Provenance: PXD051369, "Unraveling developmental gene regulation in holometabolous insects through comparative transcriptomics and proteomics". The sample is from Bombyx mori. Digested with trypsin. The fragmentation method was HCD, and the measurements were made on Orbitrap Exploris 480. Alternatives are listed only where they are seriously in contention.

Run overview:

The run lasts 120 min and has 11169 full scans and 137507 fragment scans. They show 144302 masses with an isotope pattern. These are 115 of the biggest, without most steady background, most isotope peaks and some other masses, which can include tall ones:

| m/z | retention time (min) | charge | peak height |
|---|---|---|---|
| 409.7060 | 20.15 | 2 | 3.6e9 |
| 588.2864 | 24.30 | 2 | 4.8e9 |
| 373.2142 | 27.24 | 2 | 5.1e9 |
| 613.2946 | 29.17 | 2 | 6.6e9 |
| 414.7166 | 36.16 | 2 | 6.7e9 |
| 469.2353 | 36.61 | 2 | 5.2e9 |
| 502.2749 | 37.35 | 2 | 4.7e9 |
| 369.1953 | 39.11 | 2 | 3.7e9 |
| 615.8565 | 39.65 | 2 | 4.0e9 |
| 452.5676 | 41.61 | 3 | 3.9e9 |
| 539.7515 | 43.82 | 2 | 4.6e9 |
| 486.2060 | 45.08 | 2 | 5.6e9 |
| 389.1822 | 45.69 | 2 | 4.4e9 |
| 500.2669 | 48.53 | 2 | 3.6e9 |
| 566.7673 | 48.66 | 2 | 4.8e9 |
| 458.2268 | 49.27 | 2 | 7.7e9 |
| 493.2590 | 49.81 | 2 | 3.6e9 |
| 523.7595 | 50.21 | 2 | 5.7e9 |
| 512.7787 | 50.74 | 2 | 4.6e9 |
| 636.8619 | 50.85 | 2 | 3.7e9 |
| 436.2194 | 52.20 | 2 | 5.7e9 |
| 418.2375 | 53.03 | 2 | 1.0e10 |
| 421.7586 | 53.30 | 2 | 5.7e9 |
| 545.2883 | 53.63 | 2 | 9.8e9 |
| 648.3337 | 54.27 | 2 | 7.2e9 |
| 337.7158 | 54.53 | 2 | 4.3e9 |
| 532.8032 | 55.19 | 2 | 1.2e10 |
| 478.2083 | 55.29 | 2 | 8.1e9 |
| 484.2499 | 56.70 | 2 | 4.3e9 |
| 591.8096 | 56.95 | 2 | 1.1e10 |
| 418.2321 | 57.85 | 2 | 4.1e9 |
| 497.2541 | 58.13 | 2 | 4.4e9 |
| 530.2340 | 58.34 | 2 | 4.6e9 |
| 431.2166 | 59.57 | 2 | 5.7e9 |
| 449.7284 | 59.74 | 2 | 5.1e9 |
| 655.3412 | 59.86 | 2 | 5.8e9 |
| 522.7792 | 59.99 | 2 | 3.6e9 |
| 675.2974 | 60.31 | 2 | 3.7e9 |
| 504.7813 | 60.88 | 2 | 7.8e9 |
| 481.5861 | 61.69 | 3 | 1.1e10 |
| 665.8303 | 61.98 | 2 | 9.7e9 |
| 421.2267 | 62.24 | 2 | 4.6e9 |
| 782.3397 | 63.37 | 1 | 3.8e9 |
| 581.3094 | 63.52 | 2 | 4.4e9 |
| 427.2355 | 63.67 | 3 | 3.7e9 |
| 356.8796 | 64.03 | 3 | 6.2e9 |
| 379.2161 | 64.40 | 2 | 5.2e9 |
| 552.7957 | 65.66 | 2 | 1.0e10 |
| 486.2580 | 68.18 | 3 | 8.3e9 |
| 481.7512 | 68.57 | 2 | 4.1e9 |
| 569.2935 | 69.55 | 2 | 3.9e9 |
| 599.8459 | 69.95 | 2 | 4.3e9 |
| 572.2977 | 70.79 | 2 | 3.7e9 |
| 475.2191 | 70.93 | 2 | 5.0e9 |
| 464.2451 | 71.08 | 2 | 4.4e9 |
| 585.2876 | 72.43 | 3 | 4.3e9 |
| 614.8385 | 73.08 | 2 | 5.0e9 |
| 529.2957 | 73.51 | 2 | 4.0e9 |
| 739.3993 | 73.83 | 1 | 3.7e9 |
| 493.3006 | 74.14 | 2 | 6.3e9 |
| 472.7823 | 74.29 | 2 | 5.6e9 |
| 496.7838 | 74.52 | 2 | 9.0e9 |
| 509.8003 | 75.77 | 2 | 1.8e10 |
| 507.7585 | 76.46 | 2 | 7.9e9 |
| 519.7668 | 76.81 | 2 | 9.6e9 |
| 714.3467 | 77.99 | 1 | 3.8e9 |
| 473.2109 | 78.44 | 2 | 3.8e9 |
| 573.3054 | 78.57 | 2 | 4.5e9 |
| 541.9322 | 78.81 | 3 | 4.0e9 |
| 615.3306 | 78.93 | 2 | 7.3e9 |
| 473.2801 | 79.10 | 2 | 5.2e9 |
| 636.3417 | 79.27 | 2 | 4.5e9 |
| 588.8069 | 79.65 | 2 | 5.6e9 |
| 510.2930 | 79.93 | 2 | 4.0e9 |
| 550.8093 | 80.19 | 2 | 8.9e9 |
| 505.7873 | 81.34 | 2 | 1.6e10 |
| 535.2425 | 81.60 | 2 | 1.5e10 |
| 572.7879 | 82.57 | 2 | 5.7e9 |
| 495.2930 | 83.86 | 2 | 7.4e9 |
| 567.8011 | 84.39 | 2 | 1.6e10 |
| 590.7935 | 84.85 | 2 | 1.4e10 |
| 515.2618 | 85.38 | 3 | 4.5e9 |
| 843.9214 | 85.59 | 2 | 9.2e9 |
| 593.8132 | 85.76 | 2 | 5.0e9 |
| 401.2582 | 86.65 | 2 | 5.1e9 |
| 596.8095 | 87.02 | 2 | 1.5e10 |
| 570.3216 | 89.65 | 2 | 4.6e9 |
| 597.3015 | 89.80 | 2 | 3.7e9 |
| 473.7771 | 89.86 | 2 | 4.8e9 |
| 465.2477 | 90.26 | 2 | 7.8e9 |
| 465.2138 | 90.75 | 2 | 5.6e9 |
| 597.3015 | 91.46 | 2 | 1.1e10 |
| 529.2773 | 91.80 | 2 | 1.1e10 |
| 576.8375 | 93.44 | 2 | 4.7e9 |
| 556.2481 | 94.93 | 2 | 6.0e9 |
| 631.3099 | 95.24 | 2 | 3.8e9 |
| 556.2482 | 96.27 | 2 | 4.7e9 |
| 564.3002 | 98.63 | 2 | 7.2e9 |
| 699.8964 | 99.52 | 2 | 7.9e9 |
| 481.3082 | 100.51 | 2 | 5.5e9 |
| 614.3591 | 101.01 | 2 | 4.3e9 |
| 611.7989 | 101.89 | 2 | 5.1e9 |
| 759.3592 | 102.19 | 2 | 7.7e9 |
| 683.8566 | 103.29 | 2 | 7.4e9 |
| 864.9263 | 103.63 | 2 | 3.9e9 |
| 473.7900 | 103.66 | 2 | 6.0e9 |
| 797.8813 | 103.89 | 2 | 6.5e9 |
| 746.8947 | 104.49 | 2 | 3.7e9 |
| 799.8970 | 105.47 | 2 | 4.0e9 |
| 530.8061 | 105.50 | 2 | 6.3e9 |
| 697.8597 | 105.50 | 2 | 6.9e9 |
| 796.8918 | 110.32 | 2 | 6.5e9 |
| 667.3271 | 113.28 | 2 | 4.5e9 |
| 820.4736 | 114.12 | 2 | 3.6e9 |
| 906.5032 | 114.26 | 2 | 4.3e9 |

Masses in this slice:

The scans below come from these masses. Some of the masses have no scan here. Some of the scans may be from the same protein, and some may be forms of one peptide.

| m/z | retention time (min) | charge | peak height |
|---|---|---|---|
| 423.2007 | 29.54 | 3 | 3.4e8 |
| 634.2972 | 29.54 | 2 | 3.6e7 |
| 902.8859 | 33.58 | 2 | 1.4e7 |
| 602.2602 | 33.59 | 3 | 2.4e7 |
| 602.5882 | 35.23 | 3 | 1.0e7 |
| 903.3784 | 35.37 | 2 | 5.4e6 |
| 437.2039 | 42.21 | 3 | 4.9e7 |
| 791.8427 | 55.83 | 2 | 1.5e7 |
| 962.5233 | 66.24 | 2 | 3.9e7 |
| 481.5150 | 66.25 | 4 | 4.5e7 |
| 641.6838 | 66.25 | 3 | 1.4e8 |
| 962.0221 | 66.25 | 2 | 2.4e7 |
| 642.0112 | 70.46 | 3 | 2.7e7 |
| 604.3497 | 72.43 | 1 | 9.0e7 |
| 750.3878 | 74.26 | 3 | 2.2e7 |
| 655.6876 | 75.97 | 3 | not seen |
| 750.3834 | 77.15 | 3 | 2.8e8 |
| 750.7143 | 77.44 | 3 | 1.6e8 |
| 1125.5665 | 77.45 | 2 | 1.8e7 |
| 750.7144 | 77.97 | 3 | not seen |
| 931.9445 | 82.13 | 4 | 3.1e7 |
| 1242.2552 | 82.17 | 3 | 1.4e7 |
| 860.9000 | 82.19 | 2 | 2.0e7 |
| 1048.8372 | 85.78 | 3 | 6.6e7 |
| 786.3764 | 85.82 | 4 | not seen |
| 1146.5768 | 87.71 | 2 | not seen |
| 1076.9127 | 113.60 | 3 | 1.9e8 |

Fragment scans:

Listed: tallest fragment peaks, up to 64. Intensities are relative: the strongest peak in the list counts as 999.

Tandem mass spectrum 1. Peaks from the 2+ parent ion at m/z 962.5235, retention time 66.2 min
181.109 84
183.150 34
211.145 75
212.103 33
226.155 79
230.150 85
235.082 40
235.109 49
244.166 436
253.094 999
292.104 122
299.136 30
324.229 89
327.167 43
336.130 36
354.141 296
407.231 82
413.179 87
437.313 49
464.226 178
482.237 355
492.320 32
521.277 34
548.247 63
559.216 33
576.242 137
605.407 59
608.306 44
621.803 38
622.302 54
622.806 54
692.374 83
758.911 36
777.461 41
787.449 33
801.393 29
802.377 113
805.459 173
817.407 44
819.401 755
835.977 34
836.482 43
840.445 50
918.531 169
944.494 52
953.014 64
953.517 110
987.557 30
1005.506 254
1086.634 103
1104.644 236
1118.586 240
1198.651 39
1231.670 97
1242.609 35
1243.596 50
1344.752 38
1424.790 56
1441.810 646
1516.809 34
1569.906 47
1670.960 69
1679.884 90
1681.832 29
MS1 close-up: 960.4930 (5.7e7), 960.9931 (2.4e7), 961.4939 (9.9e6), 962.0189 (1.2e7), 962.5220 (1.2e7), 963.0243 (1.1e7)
Top candidate: HDTKPLIISVPNSNYPK with an M+1 precursor - near certain
Assignments: {"internal PL-CO": 183.150, "internal PL": 211.145, "internal PN": 212.103, "y2-H2O": 226.155, "internal TK": 230.150, "b2-H2O": 235.082, "y2": 244.166, "b2": 253.094, "internal PNS": 299.136, "internal PLI": 324.229, "b3-H2O": 336.130, "b3": 354.141, "y3": 407.231, "internal PNSN": 413.179, "internal PLII": 437.313, "b4-H2O": 464.226, "b4": 482.237, "y4": 521.277, "internal PNSNY": 576.242, "y5": 608.306, "b6": 692.374, "b14^2": 758.911, "a7": 777.461, "b7-H2O": 787.449, "y7-H2O": 801.393, "y7-NH3": 802.377, "b7": 805.459, "y7": 819.401, "y15^2": 835.977, "y15^2 isotope": 836.482, "b15^2": 840.445, "precursor-H2O^2": 953.014, "precursor-NH3^2": 953.517, "b9-H2O": 987.557, "y9": 1005.506, "b10-H2O": 1086.634, "b10": 1104.644, "y10": 1118.586, "y11": 1231.670, "y12": 1344.752, "y13-NH3": 1424.790, "y13": 1441.810, "b14": 1516.809, "y14": 1569.906, "y15": 1670.960, "b15": 1679.884}

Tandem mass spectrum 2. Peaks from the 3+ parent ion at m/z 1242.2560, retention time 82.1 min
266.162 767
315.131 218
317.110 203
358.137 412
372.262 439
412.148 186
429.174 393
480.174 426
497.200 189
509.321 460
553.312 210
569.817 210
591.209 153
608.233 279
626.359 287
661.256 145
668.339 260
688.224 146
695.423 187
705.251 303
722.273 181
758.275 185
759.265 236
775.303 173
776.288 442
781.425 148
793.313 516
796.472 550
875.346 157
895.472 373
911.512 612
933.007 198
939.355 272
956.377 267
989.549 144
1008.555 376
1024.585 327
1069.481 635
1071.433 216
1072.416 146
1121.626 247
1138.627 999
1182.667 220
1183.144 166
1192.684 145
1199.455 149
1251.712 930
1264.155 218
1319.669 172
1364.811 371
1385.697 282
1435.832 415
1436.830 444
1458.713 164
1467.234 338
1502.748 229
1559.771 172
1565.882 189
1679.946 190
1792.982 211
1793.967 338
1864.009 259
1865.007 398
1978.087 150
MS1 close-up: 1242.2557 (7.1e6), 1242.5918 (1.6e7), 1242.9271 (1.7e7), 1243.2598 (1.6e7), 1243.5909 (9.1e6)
Top candidate: YSNDQNAYDQYNSNALANNEAIINIDTSVHKPK - near certain
Assignments: {"internal HK": 266.162, "internal NEA": 315.131, "internal SND": 317.110, "internal NDQ": 358.137, "y3": 372.262, "internal DQNA": 429.174, "b4": 480.174, "y4": 509.321, "y10^2": 569.817, "b5-NH3": 591.209, "b5": 608.233, "y11^2": 626.359, "y6": 695.423, "b6-NH3": 705.251, "b6": 722.273, "b7-H2O": 775.303, "b7-NH3": 776.288, "b7": 793.313, "y7": 796.472, "b8-NH3": 939.355, "b8": 956.377, "y9": 1024.585, "y10": 1138.627, "b10": 1199.455, "y11": 1251.712, "y13": 1435.832, "y13 isotope": 1436.830, "y17": 1864.009, "y17 isotope": 1865.007}

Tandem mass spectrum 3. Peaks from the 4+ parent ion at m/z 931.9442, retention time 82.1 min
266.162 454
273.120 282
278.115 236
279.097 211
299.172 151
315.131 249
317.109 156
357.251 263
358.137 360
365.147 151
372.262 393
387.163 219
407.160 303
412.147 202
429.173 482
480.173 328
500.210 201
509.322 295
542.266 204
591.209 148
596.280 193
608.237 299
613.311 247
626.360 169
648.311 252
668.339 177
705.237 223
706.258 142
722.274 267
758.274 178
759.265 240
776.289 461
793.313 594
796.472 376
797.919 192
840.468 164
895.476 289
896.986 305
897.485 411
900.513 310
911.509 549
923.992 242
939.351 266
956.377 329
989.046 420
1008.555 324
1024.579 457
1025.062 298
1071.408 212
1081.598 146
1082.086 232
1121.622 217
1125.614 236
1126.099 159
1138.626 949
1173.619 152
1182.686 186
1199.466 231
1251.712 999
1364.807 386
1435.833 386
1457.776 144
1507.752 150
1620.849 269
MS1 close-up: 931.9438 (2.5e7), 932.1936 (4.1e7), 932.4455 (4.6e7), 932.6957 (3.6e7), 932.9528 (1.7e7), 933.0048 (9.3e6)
The same neutral mass as scan 2, at another charge and at about the same time. Shared peaks include that scan's y3, y4, y7, y9, y10, y11, y11^2 and y13.
Top candidate: YSNDQNAYDQYNSNALANNEAIINIDTSVHKPK - near certain
Assignments: {"y7^3": 266.162, "internal SNA": 273.120, "internal YN": 278.115, "internal YD": 279.097, "internal NAL": 299.172, "internal NEA": 315.131, "internal SND": 317.109, "internal NDQ": 358.137, "b3": 365.147, "y3": 372.262, "internal NSNA": 387.163, "internal YDQ": 407.160, "internal DQNA": 429.173, "b4": 480.173, "y4": 509.322, "b5-NH3": 591.209, "b5": 608.237, "y11^2": 626.360, "b6": 722.274, "b7-NH3": 776.289, "b7": 793.313, "y7": 796.472, "y16^2": 896.986, "y16^2 isotope": 897.485, "y8": 911.509, "y17-NH3^2": 923.992, "b8-NH3": 939.351, "b8": 956.377, "y18^2": 989.046, "y9": 1024.579, "b9": 1071.408, "y20^2": 1081.598, "y10": 1138.626, "y22-NH3^2": 1173.619, "b10": 1199.466, "y11": 1251.712, "y12": 1364.807, "y13": 1435.833}

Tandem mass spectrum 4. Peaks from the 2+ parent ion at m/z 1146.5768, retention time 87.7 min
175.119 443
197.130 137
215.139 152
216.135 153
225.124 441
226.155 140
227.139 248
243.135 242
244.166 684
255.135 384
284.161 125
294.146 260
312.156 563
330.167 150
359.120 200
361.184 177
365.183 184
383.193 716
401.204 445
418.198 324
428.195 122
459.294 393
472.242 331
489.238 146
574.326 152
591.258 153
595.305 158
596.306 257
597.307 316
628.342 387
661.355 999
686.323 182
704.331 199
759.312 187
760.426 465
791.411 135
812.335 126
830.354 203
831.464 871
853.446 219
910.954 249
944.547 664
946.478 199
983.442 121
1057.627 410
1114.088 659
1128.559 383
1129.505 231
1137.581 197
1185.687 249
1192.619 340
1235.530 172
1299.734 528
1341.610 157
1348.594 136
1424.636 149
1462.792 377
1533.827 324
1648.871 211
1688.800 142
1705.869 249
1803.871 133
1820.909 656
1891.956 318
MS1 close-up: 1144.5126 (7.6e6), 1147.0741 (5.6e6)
Top candidate: no peptide assigned

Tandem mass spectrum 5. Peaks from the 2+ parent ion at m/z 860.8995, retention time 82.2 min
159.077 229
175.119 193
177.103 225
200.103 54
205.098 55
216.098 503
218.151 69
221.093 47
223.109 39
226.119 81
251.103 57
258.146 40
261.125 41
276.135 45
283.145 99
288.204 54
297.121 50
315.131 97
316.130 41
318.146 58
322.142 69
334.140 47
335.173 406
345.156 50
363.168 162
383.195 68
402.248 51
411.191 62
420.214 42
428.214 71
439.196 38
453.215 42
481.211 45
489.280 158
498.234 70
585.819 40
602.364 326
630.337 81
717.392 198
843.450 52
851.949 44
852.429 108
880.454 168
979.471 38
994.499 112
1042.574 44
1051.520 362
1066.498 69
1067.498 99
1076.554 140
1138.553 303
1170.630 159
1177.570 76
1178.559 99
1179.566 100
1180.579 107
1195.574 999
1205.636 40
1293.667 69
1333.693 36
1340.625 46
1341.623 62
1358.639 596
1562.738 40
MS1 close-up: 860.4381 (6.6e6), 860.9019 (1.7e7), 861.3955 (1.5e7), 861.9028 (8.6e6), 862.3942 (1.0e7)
Top candidate: SAGFYGSGNYDLSNLR - near certain
Assignments: {"b2": 159.077, "y1": 175.119, "internal GF-CO": 177.103, "internal GF": 205.098, "b3": 216.098, "internal YG": 221.093, "internal AGF": 276.135, "y2": 288.204, "a4": 335.173, "b4-H2O": 345.156, "b4": 363.168, "y3": 402.248, "internal AGFY": 439.196, "y4": 489.280, "y5": 602.364, "y6": 717.392, "y7": 880.454, "y8": 994.499, "y9": 1051.520, "y10": 1138.553, "y11-H2O": 1177.570, "y11": 1195.574, "y12-H2O": 1340.625, "y12-NH3": 1341.623, "y12": 1358.639, "y14": 1562.738}

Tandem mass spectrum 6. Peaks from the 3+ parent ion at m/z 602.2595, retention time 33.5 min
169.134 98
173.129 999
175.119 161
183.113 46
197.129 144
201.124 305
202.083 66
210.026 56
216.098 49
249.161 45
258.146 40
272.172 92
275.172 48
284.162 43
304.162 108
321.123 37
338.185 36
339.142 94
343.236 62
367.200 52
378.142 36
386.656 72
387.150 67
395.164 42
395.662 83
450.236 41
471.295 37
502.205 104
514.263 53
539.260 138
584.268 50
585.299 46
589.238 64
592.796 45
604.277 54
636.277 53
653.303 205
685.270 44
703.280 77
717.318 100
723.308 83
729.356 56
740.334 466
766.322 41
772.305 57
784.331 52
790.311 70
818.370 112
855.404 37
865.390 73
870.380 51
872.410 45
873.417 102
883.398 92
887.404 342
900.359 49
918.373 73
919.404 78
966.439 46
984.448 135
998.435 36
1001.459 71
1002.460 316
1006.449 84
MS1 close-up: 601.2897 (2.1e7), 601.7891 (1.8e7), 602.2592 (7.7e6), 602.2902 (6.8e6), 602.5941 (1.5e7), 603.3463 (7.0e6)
Top candidate: NSHYSNSQFSNSNYR - near certain
Assignments: {"y1": 175.119, "b2": 202.083, "y2": 338.185, "b3": 339.142, "b7-H2O^2": 386.656, "b7-NH3^2": 387.150, "b7^2": 395.662, "b4": 502.205, "y4": 539.260, "b5": 589.238, "y5-NH3": 636.277, "y5": 653.303, "b6-H2O": 685.270, "b6": 703.280, "y6-NH3": 723.308, "y6": 740.334, "b7-H2O": 772.305, "b7": 790.311, "y7-NH3": 870.380, "y7": 887.404, "b8-H2O": 900.359, "b8": 918.373, "y8-NH3": 998.435}

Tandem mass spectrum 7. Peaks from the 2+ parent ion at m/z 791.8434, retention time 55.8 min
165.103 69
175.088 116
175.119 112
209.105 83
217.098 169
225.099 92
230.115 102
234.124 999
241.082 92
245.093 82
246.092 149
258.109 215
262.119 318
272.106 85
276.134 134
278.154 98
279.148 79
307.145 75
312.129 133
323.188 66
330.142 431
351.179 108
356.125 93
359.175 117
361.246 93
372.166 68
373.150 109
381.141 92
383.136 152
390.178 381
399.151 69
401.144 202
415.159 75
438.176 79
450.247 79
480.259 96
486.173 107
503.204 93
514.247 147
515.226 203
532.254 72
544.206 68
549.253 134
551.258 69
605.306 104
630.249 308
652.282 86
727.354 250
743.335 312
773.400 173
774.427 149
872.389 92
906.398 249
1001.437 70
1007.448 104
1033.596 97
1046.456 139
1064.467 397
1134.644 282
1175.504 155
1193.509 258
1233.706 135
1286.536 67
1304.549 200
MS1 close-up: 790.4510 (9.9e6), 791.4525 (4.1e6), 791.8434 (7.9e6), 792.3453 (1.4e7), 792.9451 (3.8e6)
Top candidate: NFQEGTYLDNAHSS - near certain
Assignments: {"internal AH": 209.105, "internal HS": 225.099, "internal QE-CO": 230.115, "a2": 234.124, "b2-NH3": 245.093, "internal QE": 258.109, "b2": 262.119, "internal FQ": 276.134, "y3-H2O": 312.129, "y3": 330.142, "b3-NH3": 373.150, "b3": 390.178, "internal DNAH": 438.176, "y5": 515.226, "y6": 630.249, "y12-H2O^2": 652.282, "y7": 743.335, "y8": 906.398, "y9": 1007.448, "y10-H2O": 1046.456, "y10": 1064.467, "y11-H2O": 1175.504, "y11": 1193.509, "y12-NH3": 1304.549}

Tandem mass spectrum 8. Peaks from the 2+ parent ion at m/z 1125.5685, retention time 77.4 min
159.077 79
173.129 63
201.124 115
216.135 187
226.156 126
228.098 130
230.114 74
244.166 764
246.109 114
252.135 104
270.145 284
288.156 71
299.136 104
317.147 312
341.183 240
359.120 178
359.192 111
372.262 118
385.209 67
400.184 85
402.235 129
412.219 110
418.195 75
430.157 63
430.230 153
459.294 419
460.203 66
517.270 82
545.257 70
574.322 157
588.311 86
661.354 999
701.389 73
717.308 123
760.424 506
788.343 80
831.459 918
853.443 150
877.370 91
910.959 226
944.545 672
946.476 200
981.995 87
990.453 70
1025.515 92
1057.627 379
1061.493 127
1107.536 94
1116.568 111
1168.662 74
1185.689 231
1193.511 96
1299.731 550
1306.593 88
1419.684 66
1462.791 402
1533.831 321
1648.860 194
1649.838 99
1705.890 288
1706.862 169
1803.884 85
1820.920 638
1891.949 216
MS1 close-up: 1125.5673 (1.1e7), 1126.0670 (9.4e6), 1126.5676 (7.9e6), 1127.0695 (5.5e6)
Top candidate: LSSAAN(deam)GDAYNQLLAVSDSKPK - near certain
Assignments: {"internal SA": 159.077, "a2": 173.129, "b2": 201.124, "internal SK": 216.135, "y2-H2O": 226.156, "internal SSA-H2O": 228.098, "internal SAA": 230.114, "y2": 244.166, "internal SSA": 246.109, "b3-H2O": 270.145, "b3": 288.156, "internal SSAA": 317.147, "b4-H2O": 341.183, "internal AN(deam)GD": 359.120, "b4": 359.192, "y3": 372.262, "a5": 402.235, "b5-H2O": 412.219, "internal SDSK": 418.195, "b5": 430.230, "y4": 459.294, "b6": 545.257, "y5": 574.322, "y6": 661.354, "b8": 717.308, "y7": 760.424, "b9": 788.343, "y8": 831.459, "y16^2": 853.443, "y17^2": 910.959, "y9": 944.545, "y18^2": 946.476, "y19^2": 981.995, "y20^2": 1025.515, "y10": 1057.627, "precursor-H2O^2": 1116.568, "y11-NH3": 1168.662, "y11": 1185.689, "b12": 1193.511, "y12": 1299.731, "b13": 1306.593, "b14": 1419.684, "y13": 1462.791, "y14": 1533.831, "y15": 1648.860, "y16": 1705.890, "y17-NH3": 1803.884, "y17": 1820.920, "y18": 1891.949}

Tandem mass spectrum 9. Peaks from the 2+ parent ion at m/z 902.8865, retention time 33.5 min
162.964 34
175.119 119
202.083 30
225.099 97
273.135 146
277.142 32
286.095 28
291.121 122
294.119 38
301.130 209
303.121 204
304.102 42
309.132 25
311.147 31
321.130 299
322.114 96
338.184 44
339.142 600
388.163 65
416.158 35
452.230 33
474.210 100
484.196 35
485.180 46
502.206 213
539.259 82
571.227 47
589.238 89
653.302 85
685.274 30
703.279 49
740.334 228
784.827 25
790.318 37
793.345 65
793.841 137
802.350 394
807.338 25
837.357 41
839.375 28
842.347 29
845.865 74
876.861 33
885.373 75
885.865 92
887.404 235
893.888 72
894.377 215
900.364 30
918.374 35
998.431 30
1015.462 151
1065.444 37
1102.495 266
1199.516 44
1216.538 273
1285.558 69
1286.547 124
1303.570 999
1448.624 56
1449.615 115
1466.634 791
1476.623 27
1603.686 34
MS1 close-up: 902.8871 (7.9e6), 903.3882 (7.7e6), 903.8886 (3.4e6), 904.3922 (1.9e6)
Same neutral mass as scan 6, in a different charge state and at about the same time. The peaks in common include scan 6's b7, b8, y1, y2, y4, y5, y6 and y7.
Top candidate: NSHYSNSQFSNSNYR - near certain
Assignments: {"y1": 175.119, "b2": 202.083, "internal SH": 225.099, "internal HY-CO": 273.135, "internal HY": 301.130, "a3": 311.147, "b3-H2O": 321.130, "b3-NH3": 322.114, "y2": 338.184, "b3": 339.142, "internal SHY": 388.163, "y3": 452.230, "a4": 474.210, "b4-H2O": 484.196, "b4-NH3": 485.180, "b4": 502.206, "y4": 539.259, "b5-H2O": 571.227, "b5": 589.238, "y5": 653.302, "b6-H2O": 685.274, "b6": 703.279, "y6": 740.334, "b7": 790.318, "y13-H2O^2": 793.345, "y13-NH3^2": 793.841, "y13^2": 802.350, "y14-NH3^2": 837.357, "y14^2": 845.865, "y7": 887.404, "precursor-H2O^2": 893.888, "precursor-NH3^2": 894.377, "b8-H2O": 900.364, "b8": 918.374, "y8-NH3": 998.431, "y8": 1015.462, "b9": 1065.444, "y9": 1102.495, "y10-NH3": 1199.516, "y10": 1216.538, "y11-H2O": 1285.558, "y11-NH3": 1286.547, "y11": 1303.570, "y12-H2O": 1448.624, "y12-NH3": 1449.615, "y12": 1466.634, "y13": 1603.686}

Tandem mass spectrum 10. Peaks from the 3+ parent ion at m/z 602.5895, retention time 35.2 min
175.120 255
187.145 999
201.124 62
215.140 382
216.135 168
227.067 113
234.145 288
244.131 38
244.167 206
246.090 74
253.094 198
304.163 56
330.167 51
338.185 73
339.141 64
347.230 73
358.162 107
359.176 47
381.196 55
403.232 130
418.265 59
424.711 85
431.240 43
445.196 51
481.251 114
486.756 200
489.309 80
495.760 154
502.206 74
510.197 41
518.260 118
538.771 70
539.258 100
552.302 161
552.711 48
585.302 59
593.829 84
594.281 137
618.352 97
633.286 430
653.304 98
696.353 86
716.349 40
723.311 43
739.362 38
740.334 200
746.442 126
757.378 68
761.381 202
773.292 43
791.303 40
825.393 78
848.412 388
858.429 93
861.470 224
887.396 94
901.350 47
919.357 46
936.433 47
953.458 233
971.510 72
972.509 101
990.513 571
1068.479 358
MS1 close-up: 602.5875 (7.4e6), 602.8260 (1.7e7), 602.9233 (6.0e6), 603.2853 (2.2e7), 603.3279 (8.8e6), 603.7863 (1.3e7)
Against scan 9, the neutral mass is about 0.99 Da heavier. Recurring here: scan 9's b3, b4, y1, y2, y4, y5, y6 and y7. Moved by the same mass: that scan's b7 to 791.303, b8 to 919.357.
Top candidate: NSHYSN(deam)SQFSNSNYR - very likely
Assignments: {"y1": 175.120, "y2": 338.185, "b3": 339.141, "b4": 502.206, "y4": 539.258, "y5": 653.304, "y6-NH3": 723.311, "y6": 740.334, "b7-H2O": 773.292, "b7": 791.303, "y7": 887.396, "b8-H2O": 901.350, "b8": 919.357}

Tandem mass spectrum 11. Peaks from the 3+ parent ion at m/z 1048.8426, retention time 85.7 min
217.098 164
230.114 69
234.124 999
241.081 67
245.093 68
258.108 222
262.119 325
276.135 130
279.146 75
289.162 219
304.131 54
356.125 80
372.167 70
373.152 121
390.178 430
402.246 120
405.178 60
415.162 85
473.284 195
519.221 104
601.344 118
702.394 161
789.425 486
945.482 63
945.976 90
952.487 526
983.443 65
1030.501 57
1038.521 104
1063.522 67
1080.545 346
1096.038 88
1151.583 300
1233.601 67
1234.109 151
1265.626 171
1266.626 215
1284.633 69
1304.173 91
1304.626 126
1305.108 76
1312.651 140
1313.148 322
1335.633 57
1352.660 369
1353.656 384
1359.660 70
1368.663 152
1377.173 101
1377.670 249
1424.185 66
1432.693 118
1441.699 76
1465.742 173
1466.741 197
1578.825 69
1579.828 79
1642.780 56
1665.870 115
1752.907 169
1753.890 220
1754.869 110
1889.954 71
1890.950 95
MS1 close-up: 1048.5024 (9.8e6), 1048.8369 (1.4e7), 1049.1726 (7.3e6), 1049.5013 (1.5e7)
Top candidate: NFQEGTYLDN(deam)AHSSLLSNAQYSTQAINR with an M+1 precursor - very likely
Assignments: {"internal TQ": 230.114, "a2": 234.124, "b2-NH3": 245.093, "internal QE": 258.108, "b2": 262.119, "internal FQ": 276.135, "y2": 289.162, "b3-H2O": 372.167, "b3-NH3": 373.152, "b3": 390.178, "y3": 402.246, "internal FQE": 405.178, "y4": 473.284, "b4": 519.221, "y5": 601.344, "y6": 702.394, "y7": 789.425, "y17^2": 945.482, "y17^2 isotope": 945.976, "y8": 952.487, "y19^2": 1038.521, "y9-NH3": 1063.522, "y9": 1080.545, "y20^2": 1096.038, "y10": 1151.583, "y22^2": 1234.109, "y11": 1265.626, "y11 isotope": 1266.626, "y23^2": 1284.633, "y24-NH3^2": 1304.626, "y24^2": 1313.148, "y12-NH3": 1335.633, "y12": 1352.660, "y12 isotope": 1353.656, "y25-H2O^2": 1368.663, "y25^2": 1377.670, "y26-H2O^2": 1432.693, "y26^2": 1441.699, "y13": 1465.742, "y13 isotope": 1466.741, "y14": 1578.825, "y14 isotope": 1579.828, "y15": 1665.870, "y16": 1752.907, "y17": 1889.954, "y17 isotope": 1890.950}

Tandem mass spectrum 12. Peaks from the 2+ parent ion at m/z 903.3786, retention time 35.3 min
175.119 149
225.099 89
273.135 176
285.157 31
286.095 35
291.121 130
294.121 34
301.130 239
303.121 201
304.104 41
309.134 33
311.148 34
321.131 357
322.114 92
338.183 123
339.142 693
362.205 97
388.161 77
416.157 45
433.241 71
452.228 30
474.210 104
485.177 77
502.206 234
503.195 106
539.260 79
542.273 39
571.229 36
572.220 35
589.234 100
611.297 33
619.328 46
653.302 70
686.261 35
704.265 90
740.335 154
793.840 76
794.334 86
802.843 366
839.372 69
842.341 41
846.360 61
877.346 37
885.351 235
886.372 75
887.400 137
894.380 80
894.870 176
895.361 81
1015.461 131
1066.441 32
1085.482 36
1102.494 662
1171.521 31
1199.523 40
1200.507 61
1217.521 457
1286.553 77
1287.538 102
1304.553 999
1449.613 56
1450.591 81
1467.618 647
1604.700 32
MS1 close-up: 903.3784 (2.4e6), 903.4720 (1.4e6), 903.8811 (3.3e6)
Same neutral mass as scan 10, at another charge and at about the same time. Shared peaks include scan 10's b3, b4, y1, y2, y4, y5, y6 and y7.
Top candidate: NSHYSN(deam)SQFSNSNYR - near certain
Assignments: {"y1": 175.119, "internal SH": 225.099, "internal HY-CO": 273.135, "internal HY": 301.130, "a3": 311.148, "b3-H2O": 321.131, "b3-NH3": 322.114, "y2": 338.183, "b3": 339.142, "internal SHY": 388.161, "y3": 452.228, "a4": 474.210, "b4-NH3": 485.177, "b4": 502.206, "y4": 539.260, "b5-H2O": 571.229, "b5": 589.234, "y5": 653.302, "b6-H2O": 686.261, "b6": 704.265, "y6": 740.335, "y13-H2O^2": 793.840, "y13-NH3^2": 794.334, "y13^2": 802.843, "y14^2": 846.360, "y7": 887.400, "precursor-H2O^2": 894.380, "precursor-NH3^2": 894.870, "y8": 1015.461, "y9": 1102.494, "y10": 1217.521, "y11-H2O": 1286.553, "y11-NH3": 1287.538, "y11": 1304.553, "y12-H2O": 1449.613, "y12-NH3": 1450.591, "y12": 1467.618}

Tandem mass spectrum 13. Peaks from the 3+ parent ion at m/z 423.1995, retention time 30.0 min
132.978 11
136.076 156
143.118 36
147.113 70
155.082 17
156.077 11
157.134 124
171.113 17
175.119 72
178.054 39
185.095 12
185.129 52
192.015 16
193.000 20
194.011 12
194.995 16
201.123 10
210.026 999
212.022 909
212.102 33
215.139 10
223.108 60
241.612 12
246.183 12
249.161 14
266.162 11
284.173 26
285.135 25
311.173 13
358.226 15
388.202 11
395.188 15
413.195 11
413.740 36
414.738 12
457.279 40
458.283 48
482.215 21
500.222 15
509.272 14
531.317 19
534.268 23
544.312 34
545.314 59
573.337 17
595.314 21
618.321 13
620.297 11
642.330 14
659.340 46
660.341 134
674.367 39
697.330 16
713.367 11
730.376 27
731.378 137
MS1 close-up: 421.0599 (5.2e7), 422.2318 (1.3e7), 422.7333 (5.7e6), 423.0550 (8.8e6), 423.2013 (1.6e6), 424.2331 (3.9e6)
Top candidate: HFQSAYSYHK - very likely
Assignments: {"immonium Y": 136.076, "y1": 147.113, "b4-H2O^2": 241.612, "y2-H2O": 266.162, "y2": 284.173, "b2": 285.135, "b3-H2O": 395.188, "b3": 413.195, "b4-H2O": 482.215, "b4": 500.222, "y4": 534.268, "y5": 697.330}
Likely interfering peptide: LADSPNVK, 2+, precursor 422.23. Ions: b2 185.129, y2 246.183, y4 457.279, y5 544.312, y6 659.340, y7 730.376

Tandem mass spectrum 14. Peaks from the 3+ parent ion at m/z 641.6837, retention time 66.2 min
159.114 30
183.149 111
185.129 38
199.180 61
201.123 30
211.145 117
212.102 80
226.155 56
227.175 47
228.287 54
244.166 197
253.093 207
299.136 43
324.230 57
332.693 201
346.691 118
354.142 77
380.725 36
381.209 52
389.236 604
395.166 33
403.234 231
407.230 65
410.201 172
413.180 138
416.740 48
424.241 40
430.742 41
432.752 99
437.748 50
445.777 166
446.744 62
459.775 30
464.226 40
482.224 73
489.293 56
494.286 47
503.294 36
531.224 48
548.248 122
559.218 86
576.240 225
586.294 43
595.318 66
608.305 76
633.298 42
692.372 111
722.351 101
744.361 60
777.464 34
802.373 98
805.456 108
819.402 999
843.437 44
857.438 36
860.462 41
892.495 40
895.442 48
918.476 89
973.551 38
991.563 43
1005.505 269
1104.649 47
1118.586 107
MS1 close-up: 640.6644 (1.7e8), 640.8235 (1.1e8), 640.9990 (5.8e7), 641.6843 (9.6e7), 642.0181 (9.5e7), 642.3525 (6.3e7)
Top candidate: HDTKPLIISVPNSNYPK - near certain
Assignments: {"internal PL-CO": 183.149, "internal LI-CO": 199.180, "internal IS": 201.123, "internal PL": 211.145, "internal PN": 212.102, "y2-H2O": 226.155, "internal LI": 227.175, "y2": 244.166, "b2": 253.093, "internal PNS": 299.136, "internal PLI": 324.230, "b6^2": 346.691, "b3": 354.142, "b7^2": 403.234, "y3": 407.230, "y7^2": 410.201, "internal PNSN": 413.180, "b8^2": 459.775, "b4-H2O": 464.226, "b9-H2O^2": 494.286, "b9^2": 503.294, "internal PNSNY": 576.240, "y5": 608.305, "b6": 692.372, "y6": 722.351, "a7": 777.464, "y7-NH3": 802.373, "b7": 805.456, "y7": 819.402, "y8": 918.476, "y9": 1005.505, "b10": 1104.649, "y10": 1118.586}

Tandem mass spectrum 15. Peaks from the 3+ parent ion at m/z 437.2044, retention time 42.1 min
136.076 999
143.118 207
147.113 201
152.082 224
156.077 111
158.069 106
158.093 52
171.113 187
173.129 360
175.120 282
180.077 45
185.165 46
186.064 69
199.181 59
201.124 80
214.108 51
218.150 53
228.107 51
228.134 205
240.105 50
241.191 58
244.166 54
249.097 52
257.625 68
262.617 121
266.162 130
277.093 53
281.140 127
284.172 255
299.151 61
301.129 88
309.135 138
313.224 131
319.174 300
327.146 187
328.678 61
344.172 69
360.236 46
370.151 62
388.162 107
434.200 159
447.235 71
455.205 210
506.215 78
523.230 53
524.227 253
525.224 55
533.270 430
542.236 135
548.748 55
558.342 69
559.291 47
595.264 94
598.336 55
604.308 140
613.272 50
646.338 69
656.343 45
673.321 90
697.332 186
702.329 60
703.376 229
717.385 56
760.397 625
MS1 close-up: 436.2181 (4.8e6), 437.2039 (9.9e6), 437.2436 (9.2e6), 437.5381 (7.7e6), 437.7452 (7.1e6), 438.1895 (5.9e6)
Compared with scan 13, the neutral mass is about 42.01 Da heavier. The peaks in common include scan 13's y1, y2 and y5. Shifted by that mass: scan 13's b2 to 327.146, b3 to 455.205, b4 to 542.236.
Top candidate: (ac)-HFQSAYSYHK - very likely
Assignments: {"immonium Y": 136.076, "y1": 147.113, "a1": 152.082, "b1": 180.077, "b3^2": 228.107, "b4-H2O^2": 262.617, "y2-H2O": 266.162, "y2": 284.172, "a2": 299.151, "b2-H2O": 309.135, "b2": 327.146, "internal SYH-H2O": 370.151, "internal SYH": 388.162, "y3": 447.235, "b3": 455.205, "b4-H2O": 524.227, "b4": 542.236, "b5-H2O": 595.264, "b5": 613.272, "y5": 697.332}

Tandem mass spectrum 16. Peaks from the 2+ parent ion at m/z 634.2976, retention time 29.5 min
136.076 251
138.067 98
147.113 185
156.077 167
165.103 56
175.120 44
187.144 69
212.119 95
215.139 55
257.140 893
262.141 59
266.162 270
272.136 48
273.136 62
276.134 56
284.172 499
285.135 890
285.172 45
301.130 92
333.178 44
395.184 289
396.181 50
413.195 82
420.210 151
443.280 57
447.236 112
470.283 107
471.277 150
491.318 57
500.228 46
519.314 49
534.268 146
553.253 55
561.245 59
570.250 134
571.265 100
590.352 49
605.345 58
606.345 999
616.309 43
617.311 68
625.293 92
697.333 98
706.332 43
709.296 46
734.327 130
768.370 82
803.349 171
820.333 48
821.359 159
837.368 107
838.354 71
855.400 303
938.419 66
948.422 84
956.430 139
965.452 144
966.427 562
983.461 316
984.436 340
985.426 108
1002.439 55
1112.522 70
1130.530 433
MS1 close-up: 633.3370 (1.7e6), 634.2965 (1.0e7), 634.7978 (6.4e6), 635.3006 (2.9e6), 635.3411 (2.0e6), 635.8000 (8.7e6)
The same neutral mass as scan 13, at another charge. The peaks in common include that scan's b2, b3, b4, y1, y2, y4 and y5.
Top candidate: HFQSAYSYHK - near certain
Assignments: {"immonium Y": 136.076, "y1": 147.113, "a2": 257.140, "y2-H2O": 266.162, "internal YH-CO": 273.136, "internal FQ": 276.134, "y2": 284.172, "b2": 285.135, "internal YH": 301.130, "b3-H2O": 395.184, "b3": 413.195, "y3": 447.236, "b4": 500.228, "y4": 534.268, "b5-H2O": 553.253, "b9^2": 561.245, "b5": 571.265, "precursor-H2O^2": 625.293, "y5": 697.333, "a6": 706.332, "b6": 734.327, "y6": 768.370, "b7-H2O": 803.349, "b7": 821.359, "y7": 855.400, "y8-H2O": 965.452, "y8": 983.461, "y9-H2O": 1112.522, "y9": 1130.530}

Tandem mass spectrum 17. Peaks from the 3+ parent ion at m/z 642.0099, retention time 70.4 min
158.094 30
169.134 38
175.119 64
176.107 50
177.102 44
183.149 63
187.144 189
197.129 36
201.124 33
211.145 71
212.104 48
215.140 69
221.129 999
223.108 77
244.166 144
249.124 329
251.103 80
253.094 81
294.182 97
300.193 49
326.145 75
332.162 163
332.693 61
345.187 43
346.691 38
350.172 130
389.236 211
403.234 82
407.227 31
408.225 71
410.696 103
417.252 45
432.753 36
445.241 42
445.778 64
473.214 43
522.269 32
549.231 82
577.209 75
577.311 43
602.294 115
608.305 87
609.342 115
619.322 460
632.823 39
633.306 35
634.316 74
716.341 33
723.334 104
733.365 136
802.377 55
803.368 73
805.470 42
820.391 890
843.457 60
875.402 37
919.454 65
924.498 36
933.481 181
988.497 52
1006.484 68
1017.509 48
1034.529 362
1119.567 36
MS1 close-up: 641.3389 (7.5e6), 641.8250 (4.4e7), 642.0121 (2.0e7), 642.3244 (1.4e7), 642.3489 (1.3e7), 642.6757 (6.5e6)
Against scan 14, the neutral mass is about 0.98 Da heavier. The peaks in common include scan 14's b2, b6^2, b7^2, y2, y3 and y5. Moved by the same mass, divided by the ion's charge: that scan's y6 to 723.334, y7 to 820.391, y7^2 to 410.696, y8 to 919.454, y9 to 1006.484.
Top candidate: HDTKPLIISVPN(deam)SNYPK - very likely
Assignments: {"y2": 244.166, "b2": 253.094, "internal ISV": 300.193, "a3": 326.145, "b6^2": 346.691, "b7^2": 403.234, "y3": 407.227, "y7^2": 410.696, "y5": 608.305, "y6": 723.334, "y7-H2O": 802.377, "y7-NH3": 803.368, "y7": 820.391, "y8": 919.454, "y9": 1006.484, "y10": 1119.567}

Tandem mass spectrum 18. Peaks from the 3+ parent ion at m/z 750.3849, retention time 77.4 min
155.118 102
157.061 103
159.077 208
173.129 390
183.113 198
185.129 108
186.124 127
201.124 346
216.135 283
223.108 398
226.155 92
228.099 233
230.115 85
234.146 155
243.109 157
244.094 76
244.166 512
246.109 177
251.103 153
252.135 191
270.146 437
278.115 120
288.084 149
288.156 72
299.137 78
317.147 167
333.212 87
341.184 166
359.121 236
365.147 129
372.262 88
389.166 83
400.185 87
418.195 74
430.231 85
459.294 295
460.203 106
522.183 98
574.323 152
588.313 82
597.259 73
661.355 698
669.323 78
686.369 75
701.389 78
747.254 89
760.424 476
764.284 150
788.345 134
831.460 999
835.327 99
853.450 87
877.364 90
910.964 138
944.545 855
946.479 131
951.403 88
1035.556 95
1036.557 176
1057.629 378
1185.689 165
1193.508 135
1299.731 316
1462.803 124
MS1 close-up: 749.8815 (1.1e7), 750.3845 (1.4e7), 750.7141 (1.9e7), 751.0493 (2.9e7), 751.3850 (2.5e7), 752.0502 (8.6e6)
Relative to scan 8, the neutral mass is about 0.99 Da lighter. Recurring here: that scan's y7, y8, y9, y10, y11, y12, y13 and y16^2.
Top candidate: LSSAANGDAYNQLLAVSDSKPK - near certain
Assignments: {"internal SA": 159.077, "a2": 173.129, "b2-H2O": 183.113, "internal LA": 185.129, "b2": 201.124, "internal SK": 216.135, "y2-H2O": 226.155, "internal SSA-H2O": 228.099, "internal SAA": 230.115, "internal NQ": 243.109, "internal GDA": 244.094, "y2": 244.166, "internal SSA": 246.109, "b3-H2O": 270.146, "internal YN": 278.115, "b3": 288.156, "internal SSAA": 317.147, "b4-H2O": 341.184, "y3": 372.262, "internal VSDS": 389.166, "internal SDSK": 418.195, "b5": 430.231, "y4": 459.294, "y5": 574.323, "y6": 661.355, "y7": 760.424, "y8": 831.460, "y16^2": 853.450, "y9": 944.545, "y10": 1057.629, "y11": 1185.689, "y12": 1299.731, "y13": 1462.803}

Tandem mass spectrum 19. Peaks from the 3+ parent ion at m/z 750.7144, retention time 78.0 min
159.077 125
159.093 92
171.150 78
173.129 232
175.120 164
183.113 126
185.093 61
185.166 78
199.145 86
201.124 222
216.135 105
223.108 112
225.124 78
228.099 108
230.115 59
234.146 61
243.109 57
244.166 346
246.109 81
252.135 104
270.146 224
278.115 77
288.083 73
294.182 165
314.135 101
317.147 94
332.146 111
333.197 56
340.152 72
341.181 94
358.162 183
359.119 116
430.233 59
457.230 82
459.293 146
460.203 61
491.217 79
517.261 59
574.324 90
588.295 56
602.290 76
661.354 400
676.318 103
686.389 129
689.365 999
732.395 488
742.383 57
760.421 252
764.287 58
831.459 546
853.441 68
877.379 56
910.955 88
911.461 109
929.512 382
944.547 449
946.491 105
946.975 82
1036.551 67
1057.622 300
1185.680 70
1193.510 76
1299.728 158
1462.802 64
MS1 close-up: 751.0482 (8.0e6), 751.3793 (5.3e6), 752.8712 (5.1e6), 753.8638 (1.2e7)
Same neutral mass as scan 8, at another charge. Recurring here: scan 8's y8, y9, y10, y11, y12, y13, y16^2 and y17^2.
Top candidate: LSSAAN(deam)GDAYNQLLAVSDSKPK - near certain
Assignments: {"internal SA": 159.077, "a2": 173.129, "b2-H2O": 183.113, "b2": 201.124, "internal SK": 216.135, "internal SSA-H2O": 228.099, "internal SAA": 230.115, "internal NQ": 243.109, "y2": 244.166, "internal SSA": 246.109, "b3-H2O": 270.146, "internal YN": 278.115, "internal N(deam)GD": 288.083, "internal SSAA": 317.147, "b4-H2O": 341.181, "internal AN(deam)GD": 359.119, "b5": 430.233, "y4": 459.293, "y5": 574.324, "y6": 661.354, "y7": 760.421, "y8": 831.459, "y16^2": 853.441, "y17^2": 910.955, "y17^2 isotope": 911.461, "y9": 944.547, "y10": 1057.622, "y11": 1185.680, "b12": 1193.510, "y12": 1299.728, "y13": 1462.802}

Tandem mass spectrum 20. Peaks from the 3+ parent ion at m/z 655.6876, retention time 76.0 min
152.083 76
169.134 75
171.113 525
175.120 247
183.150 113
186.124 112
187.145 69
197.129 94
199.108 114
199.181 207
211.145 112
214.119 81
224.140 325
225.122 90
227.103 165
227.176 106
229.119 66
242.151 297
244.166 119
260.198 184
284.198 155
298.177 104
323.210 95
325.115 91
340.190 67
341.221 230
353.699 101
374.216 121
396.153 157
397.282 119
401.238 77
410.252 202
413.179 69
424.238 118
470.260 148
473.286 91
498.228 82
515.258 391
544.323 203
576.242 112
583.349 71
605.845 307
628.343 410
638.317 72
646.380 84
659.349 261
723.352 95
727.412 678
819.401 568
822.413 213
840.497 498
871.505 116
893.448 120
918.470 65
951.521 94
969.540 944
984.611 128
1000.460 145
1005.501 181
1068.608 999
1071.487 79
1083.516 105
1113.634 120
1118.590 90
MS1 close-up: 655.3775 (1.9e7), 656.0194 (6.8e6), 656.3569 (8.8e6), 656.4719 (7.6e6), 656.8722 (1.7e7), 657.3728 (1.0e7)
Top candidate: (ac)-HDTKPLIISVPNSNYPK - long shot
Assignments: {"a1": 152.083, "y2": 244.166, "b3": 396.153, "b7^2": 424.238, "y7": 819.401, "y8": 918.470, "y9": 1005.501, "y10": 1118.590}

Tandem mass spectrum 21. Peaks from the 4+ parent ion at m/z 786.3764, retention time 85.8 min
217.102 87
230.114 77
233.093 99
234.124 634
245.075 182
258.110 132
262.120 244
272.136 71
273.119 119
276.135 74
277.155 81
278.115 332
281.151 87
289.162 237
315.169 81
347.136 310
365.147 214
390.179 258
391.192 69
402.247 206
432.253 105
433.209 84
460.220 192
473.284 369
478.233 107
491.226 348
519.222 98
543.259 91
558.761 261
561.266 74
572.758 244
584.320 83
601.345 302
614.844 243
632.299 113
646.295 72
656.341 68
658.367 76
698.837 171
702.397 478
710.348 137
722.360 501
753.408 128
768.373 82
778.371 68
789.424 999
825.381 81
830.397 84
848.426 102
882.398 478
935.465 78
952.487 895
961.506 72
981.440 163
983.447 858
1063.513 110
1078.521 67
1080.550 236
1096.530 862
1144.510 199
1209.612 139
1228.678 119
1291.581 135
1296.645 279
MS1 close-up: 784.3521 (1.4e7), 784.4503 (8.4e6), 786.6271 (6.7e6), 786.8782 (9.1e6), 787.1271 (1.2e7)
Top candidate: NFQEGTYLDNAHSSLLSNAQYSTQAINR - very likely
Assignments: {"a2": 234.124, "b2": 262.120, "y2-NH3": 272.136, "internal SNA": 273.119, "y2": 289.162, "internal LSN": 315.169, "b3": 390.179, "y3": 402.247, "y4": 473.284, "a4": 491.226, "b4": 519.222, "y5-NH3": 584.320, "y5": 601.345, "y6": 702.397, "y7": 789.424, "y8-NH3": 935.465, "y8": 952.487, "y9-NH3": 1063.513, "y9": 1080.550}

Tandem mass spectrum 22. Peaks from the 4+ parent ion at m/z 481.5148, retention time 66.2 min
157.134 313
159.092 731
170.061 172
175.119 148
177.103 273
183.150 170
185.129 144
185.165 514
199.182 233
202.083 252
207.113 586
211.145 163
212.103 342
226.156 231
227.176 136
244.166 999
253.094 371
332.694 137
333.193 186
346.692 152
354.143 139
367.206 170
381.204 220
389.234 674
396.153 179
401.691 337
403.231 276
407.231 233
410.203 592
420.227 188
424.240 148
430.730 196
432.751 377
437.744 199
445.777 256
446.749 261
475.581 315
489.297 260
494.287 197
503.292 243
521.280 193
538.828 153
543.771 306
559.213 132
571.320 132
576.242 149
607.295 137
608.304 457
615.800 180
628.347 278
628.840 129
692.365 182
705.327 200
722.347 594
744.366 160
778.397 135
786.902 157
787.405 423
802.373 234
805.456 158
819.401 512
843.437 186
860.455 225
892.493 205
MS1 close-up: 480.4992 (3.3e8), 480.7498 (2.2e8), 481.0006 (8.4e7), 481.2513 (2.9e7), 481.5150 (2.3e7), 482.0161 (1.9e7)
Same neutral mass as scan 14, in a different charge state and at about the same time. Recurring here: scan 14's b7^2, b9^2, y2, y3, y5, y6, y7 and y7^2.
Top candidate: HDTKPLIISVPNSNYPK - near certain
Assignments: {"y2-H2O": 226.156, "y2": 244.166, "b2": 253.094, "b6^2": 346.692, "b3": 354.143, "y7-NH3^2": 401.691, "b7^2": 403.231, "y3": 407.231, "y7^2": 410.203, "b9-H2O^2": 494.287, "b9^2": 503.292, "y4": 521.280, "internal PNSNY": 576.242, "y5": 608.304, "b6": 692.365, "y6-NH3": 705.327, "y6": 722.347, "y7-NH3": 802.373, "b7": 805.456, "y7": 819.401}

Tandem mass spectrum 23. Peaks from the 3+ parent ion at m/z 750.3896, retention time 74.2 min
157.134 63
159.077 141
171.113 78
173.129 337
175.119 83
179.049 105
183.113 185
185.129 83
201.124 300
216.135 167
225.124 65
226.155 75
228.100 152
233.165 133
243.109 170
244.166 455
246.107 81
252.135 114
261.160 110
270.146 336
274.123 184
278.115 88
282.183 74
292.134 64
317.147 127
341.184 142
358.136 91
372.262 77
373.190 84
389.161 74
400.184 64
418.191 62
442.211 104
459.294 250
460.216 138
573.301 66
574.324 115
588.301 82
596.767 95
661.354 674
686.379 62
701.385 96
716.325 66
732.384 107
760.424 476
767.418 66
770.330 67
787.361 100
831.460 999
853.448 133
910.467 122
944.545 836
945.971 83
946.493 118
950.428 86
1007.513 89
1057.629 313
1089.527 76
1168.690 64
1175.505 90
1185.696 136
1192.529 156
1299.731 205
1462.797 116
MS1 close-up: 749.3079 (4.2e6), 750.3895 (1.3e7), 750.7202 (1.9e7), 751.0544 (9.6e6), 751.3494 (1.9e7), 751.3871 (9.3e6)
Same precursor as scan 18, but 3 min earlier. Recurring here: that scan's y7, y8, y9, y10, y11, y12, y13 and y16^2.
Top candidate: LSSAANGDAYNQLLAVSDSKPK - near certain
Assignments: {"internal LA-CO": 157.134, "internal SA": 159.077, "internal AV": 171.113, "a2": 173.129, "b2-H2O": 183.113, "internal LA": 185.129, "b2": 201.124, "internal SK": 216.135, "y2-H2O": 226.155, "internal NQ": 243.109, "y2": 244.166, "b3-H2O": 270.146, "internal YN": 278.115, "internal SSAA": 317.147, "b4-H2O": 341.184, "internal ANGD": 358.136, "y3": 372.262, "internal SDSK": 418.191, "y4": 459.294, "y5": 574.324, "y6": 661.354, "b8": 716.325, "y7": 760.424, "y14^2": 767.418, "b9-NH3": 770.330, "b9": 787.361, "y8": 831.460, "y16^2": 853.448, "y17^2": 910.467, "y9": 944.545, "b10": 950.428, "y10": 1057.629, "b12-NH3": 1175.505, "y11": 1185.696, "b12": 1192.529, "y12": 1299.731, "y13": 1462.797}

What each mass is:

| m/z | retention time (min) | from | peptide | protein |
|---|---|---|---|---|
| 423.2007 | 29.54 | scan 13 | HFQSAYSYHK | Uncharacterized protein (A0A8R2M5H8) |
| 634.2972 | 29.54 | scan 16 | HFQSAYSYHK | Uncharacterized protein (A0A8R2M5H8) |
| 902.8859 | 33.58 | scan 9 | NSHYSNSQFSNSNYR | Uncharacterized protein (A0A8R2M5H8) |
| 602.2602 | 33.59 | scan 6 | NSHYSNSQFSNSNYR | Uncharacterized protein (A0A8R2M5H8) |
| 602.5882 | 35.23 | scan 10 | NSHYSN(deam)SQFSNSNYR | Uncharacterized protein (A0A8R2M5H8) |
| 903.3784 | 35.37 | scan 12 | NSHYSN(deam)SQFSNSNYR | Uncharacterized protein (A0A8R2M5H8) |
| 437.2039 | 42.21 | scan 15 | (ac)-HFQSAYSYHK | Uncharacterized protein (A0A8R2M5H8) |
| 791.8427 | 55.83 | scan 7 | NFQEGTYLDNAHSS | Uncharacterized protein (A0A8R2M5H8) |
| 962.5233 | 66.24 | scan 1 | HDTKPLIISVPNSNYPK with an M+1 precursor | Uncharacterized protein (A0A8R2M5H8) |
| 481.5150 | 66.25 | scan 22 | HDTKPLIISVPNSNYPK | Uncharacterized protein (A0A8R2M5H8) |
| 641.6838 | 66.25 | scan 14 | HDTKPLIISVPNSNYPK | Uncharacterized protein (A0A8R2M5H8) |
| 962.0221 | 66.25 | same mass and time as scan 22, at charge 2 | HDTKPLIISVPNSNYPK | Uncharacterized protein (A0A8R2M5H8) |
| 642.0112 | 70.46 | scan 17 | HDTKPLIISVPN(deam)SNYPK | Uncharacterized protein (A0A8R2M5H8) |
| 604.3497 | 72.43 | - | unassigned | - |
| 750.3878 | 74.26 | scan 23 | LSSAANGDAYNQLLAVSDSKPK | Uncharacterized protein (A0A8R2M5H8) |
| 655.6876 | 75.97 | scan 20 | (ac)-HDTKPLIISVPNSNYPK (only a guess) | Uncharacterized protein (A0A8R2M5H8), if the peptide is right |
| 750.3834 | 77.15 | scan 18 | LSSAANGDAYNQLLAVSDSKPK | Uncharacterized protein (A0A8R2M5H8) |
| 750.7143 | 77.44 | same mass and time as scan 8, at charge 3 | LSSAAN(deam)GDAYNQLLAVSDSKPK | Uncharacterized protein (A0A8R2M5H8) |
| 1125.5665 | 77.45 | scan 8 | LSSAAN(deam)GDAYNQLLAVSDSKPK | Uncharacterized protein (A0A8R2M5H8) |
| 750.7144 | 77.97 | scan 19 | LSSAAN(deam)GDAYNQLLAVSDSKPK | Uncharacterized protein (A0A8R2M5H8) |
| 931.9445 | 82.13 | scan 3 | YSNDQNAYDQYNSNALANNEAIINIDTSVHKPK | Uncharacterized protein (A0A8R2M5H8) |
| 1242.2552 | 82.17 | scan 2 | YSNDQNAYDQYNSNALANNEAIINIDTSVHKPK | Uncharacterized protein (A0A8R2M5H8) |
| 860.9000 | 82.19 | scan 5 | SAGFYGSGNYDLSNLR | Uncharacterized protein (A0A8R2M5H8) |
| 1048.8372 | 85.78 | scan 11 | NFQEGTYLDN(deam)AHSSLLSNAQYSTQAINR with an M+1 precursor | Uncharacterized protein (A0A8R2M5H8) |
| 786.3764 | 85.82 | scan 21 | NFQEGTYLDNAHSSLLSNAQYSTQAINR | Uncharacterized protein (A0A8R2M5H8) |
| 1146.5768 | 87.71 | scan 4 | unassigned | - |
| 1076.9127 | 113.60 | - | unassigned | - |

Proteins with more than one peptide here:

- Scans 1, 2, 3, 5, 6, 7, 8, 9, 10, 11, 12, 13, 14, 15, 16, 17, 18, 19, 21, 22 and 23: 8 peptides of Uncharacterized protein (A0A8R2M5H8). These scans cover residues 97-112, 115-157, 209-251, 256-272 and 327-348 of its 1151 residues. Scan 20 may belong here too.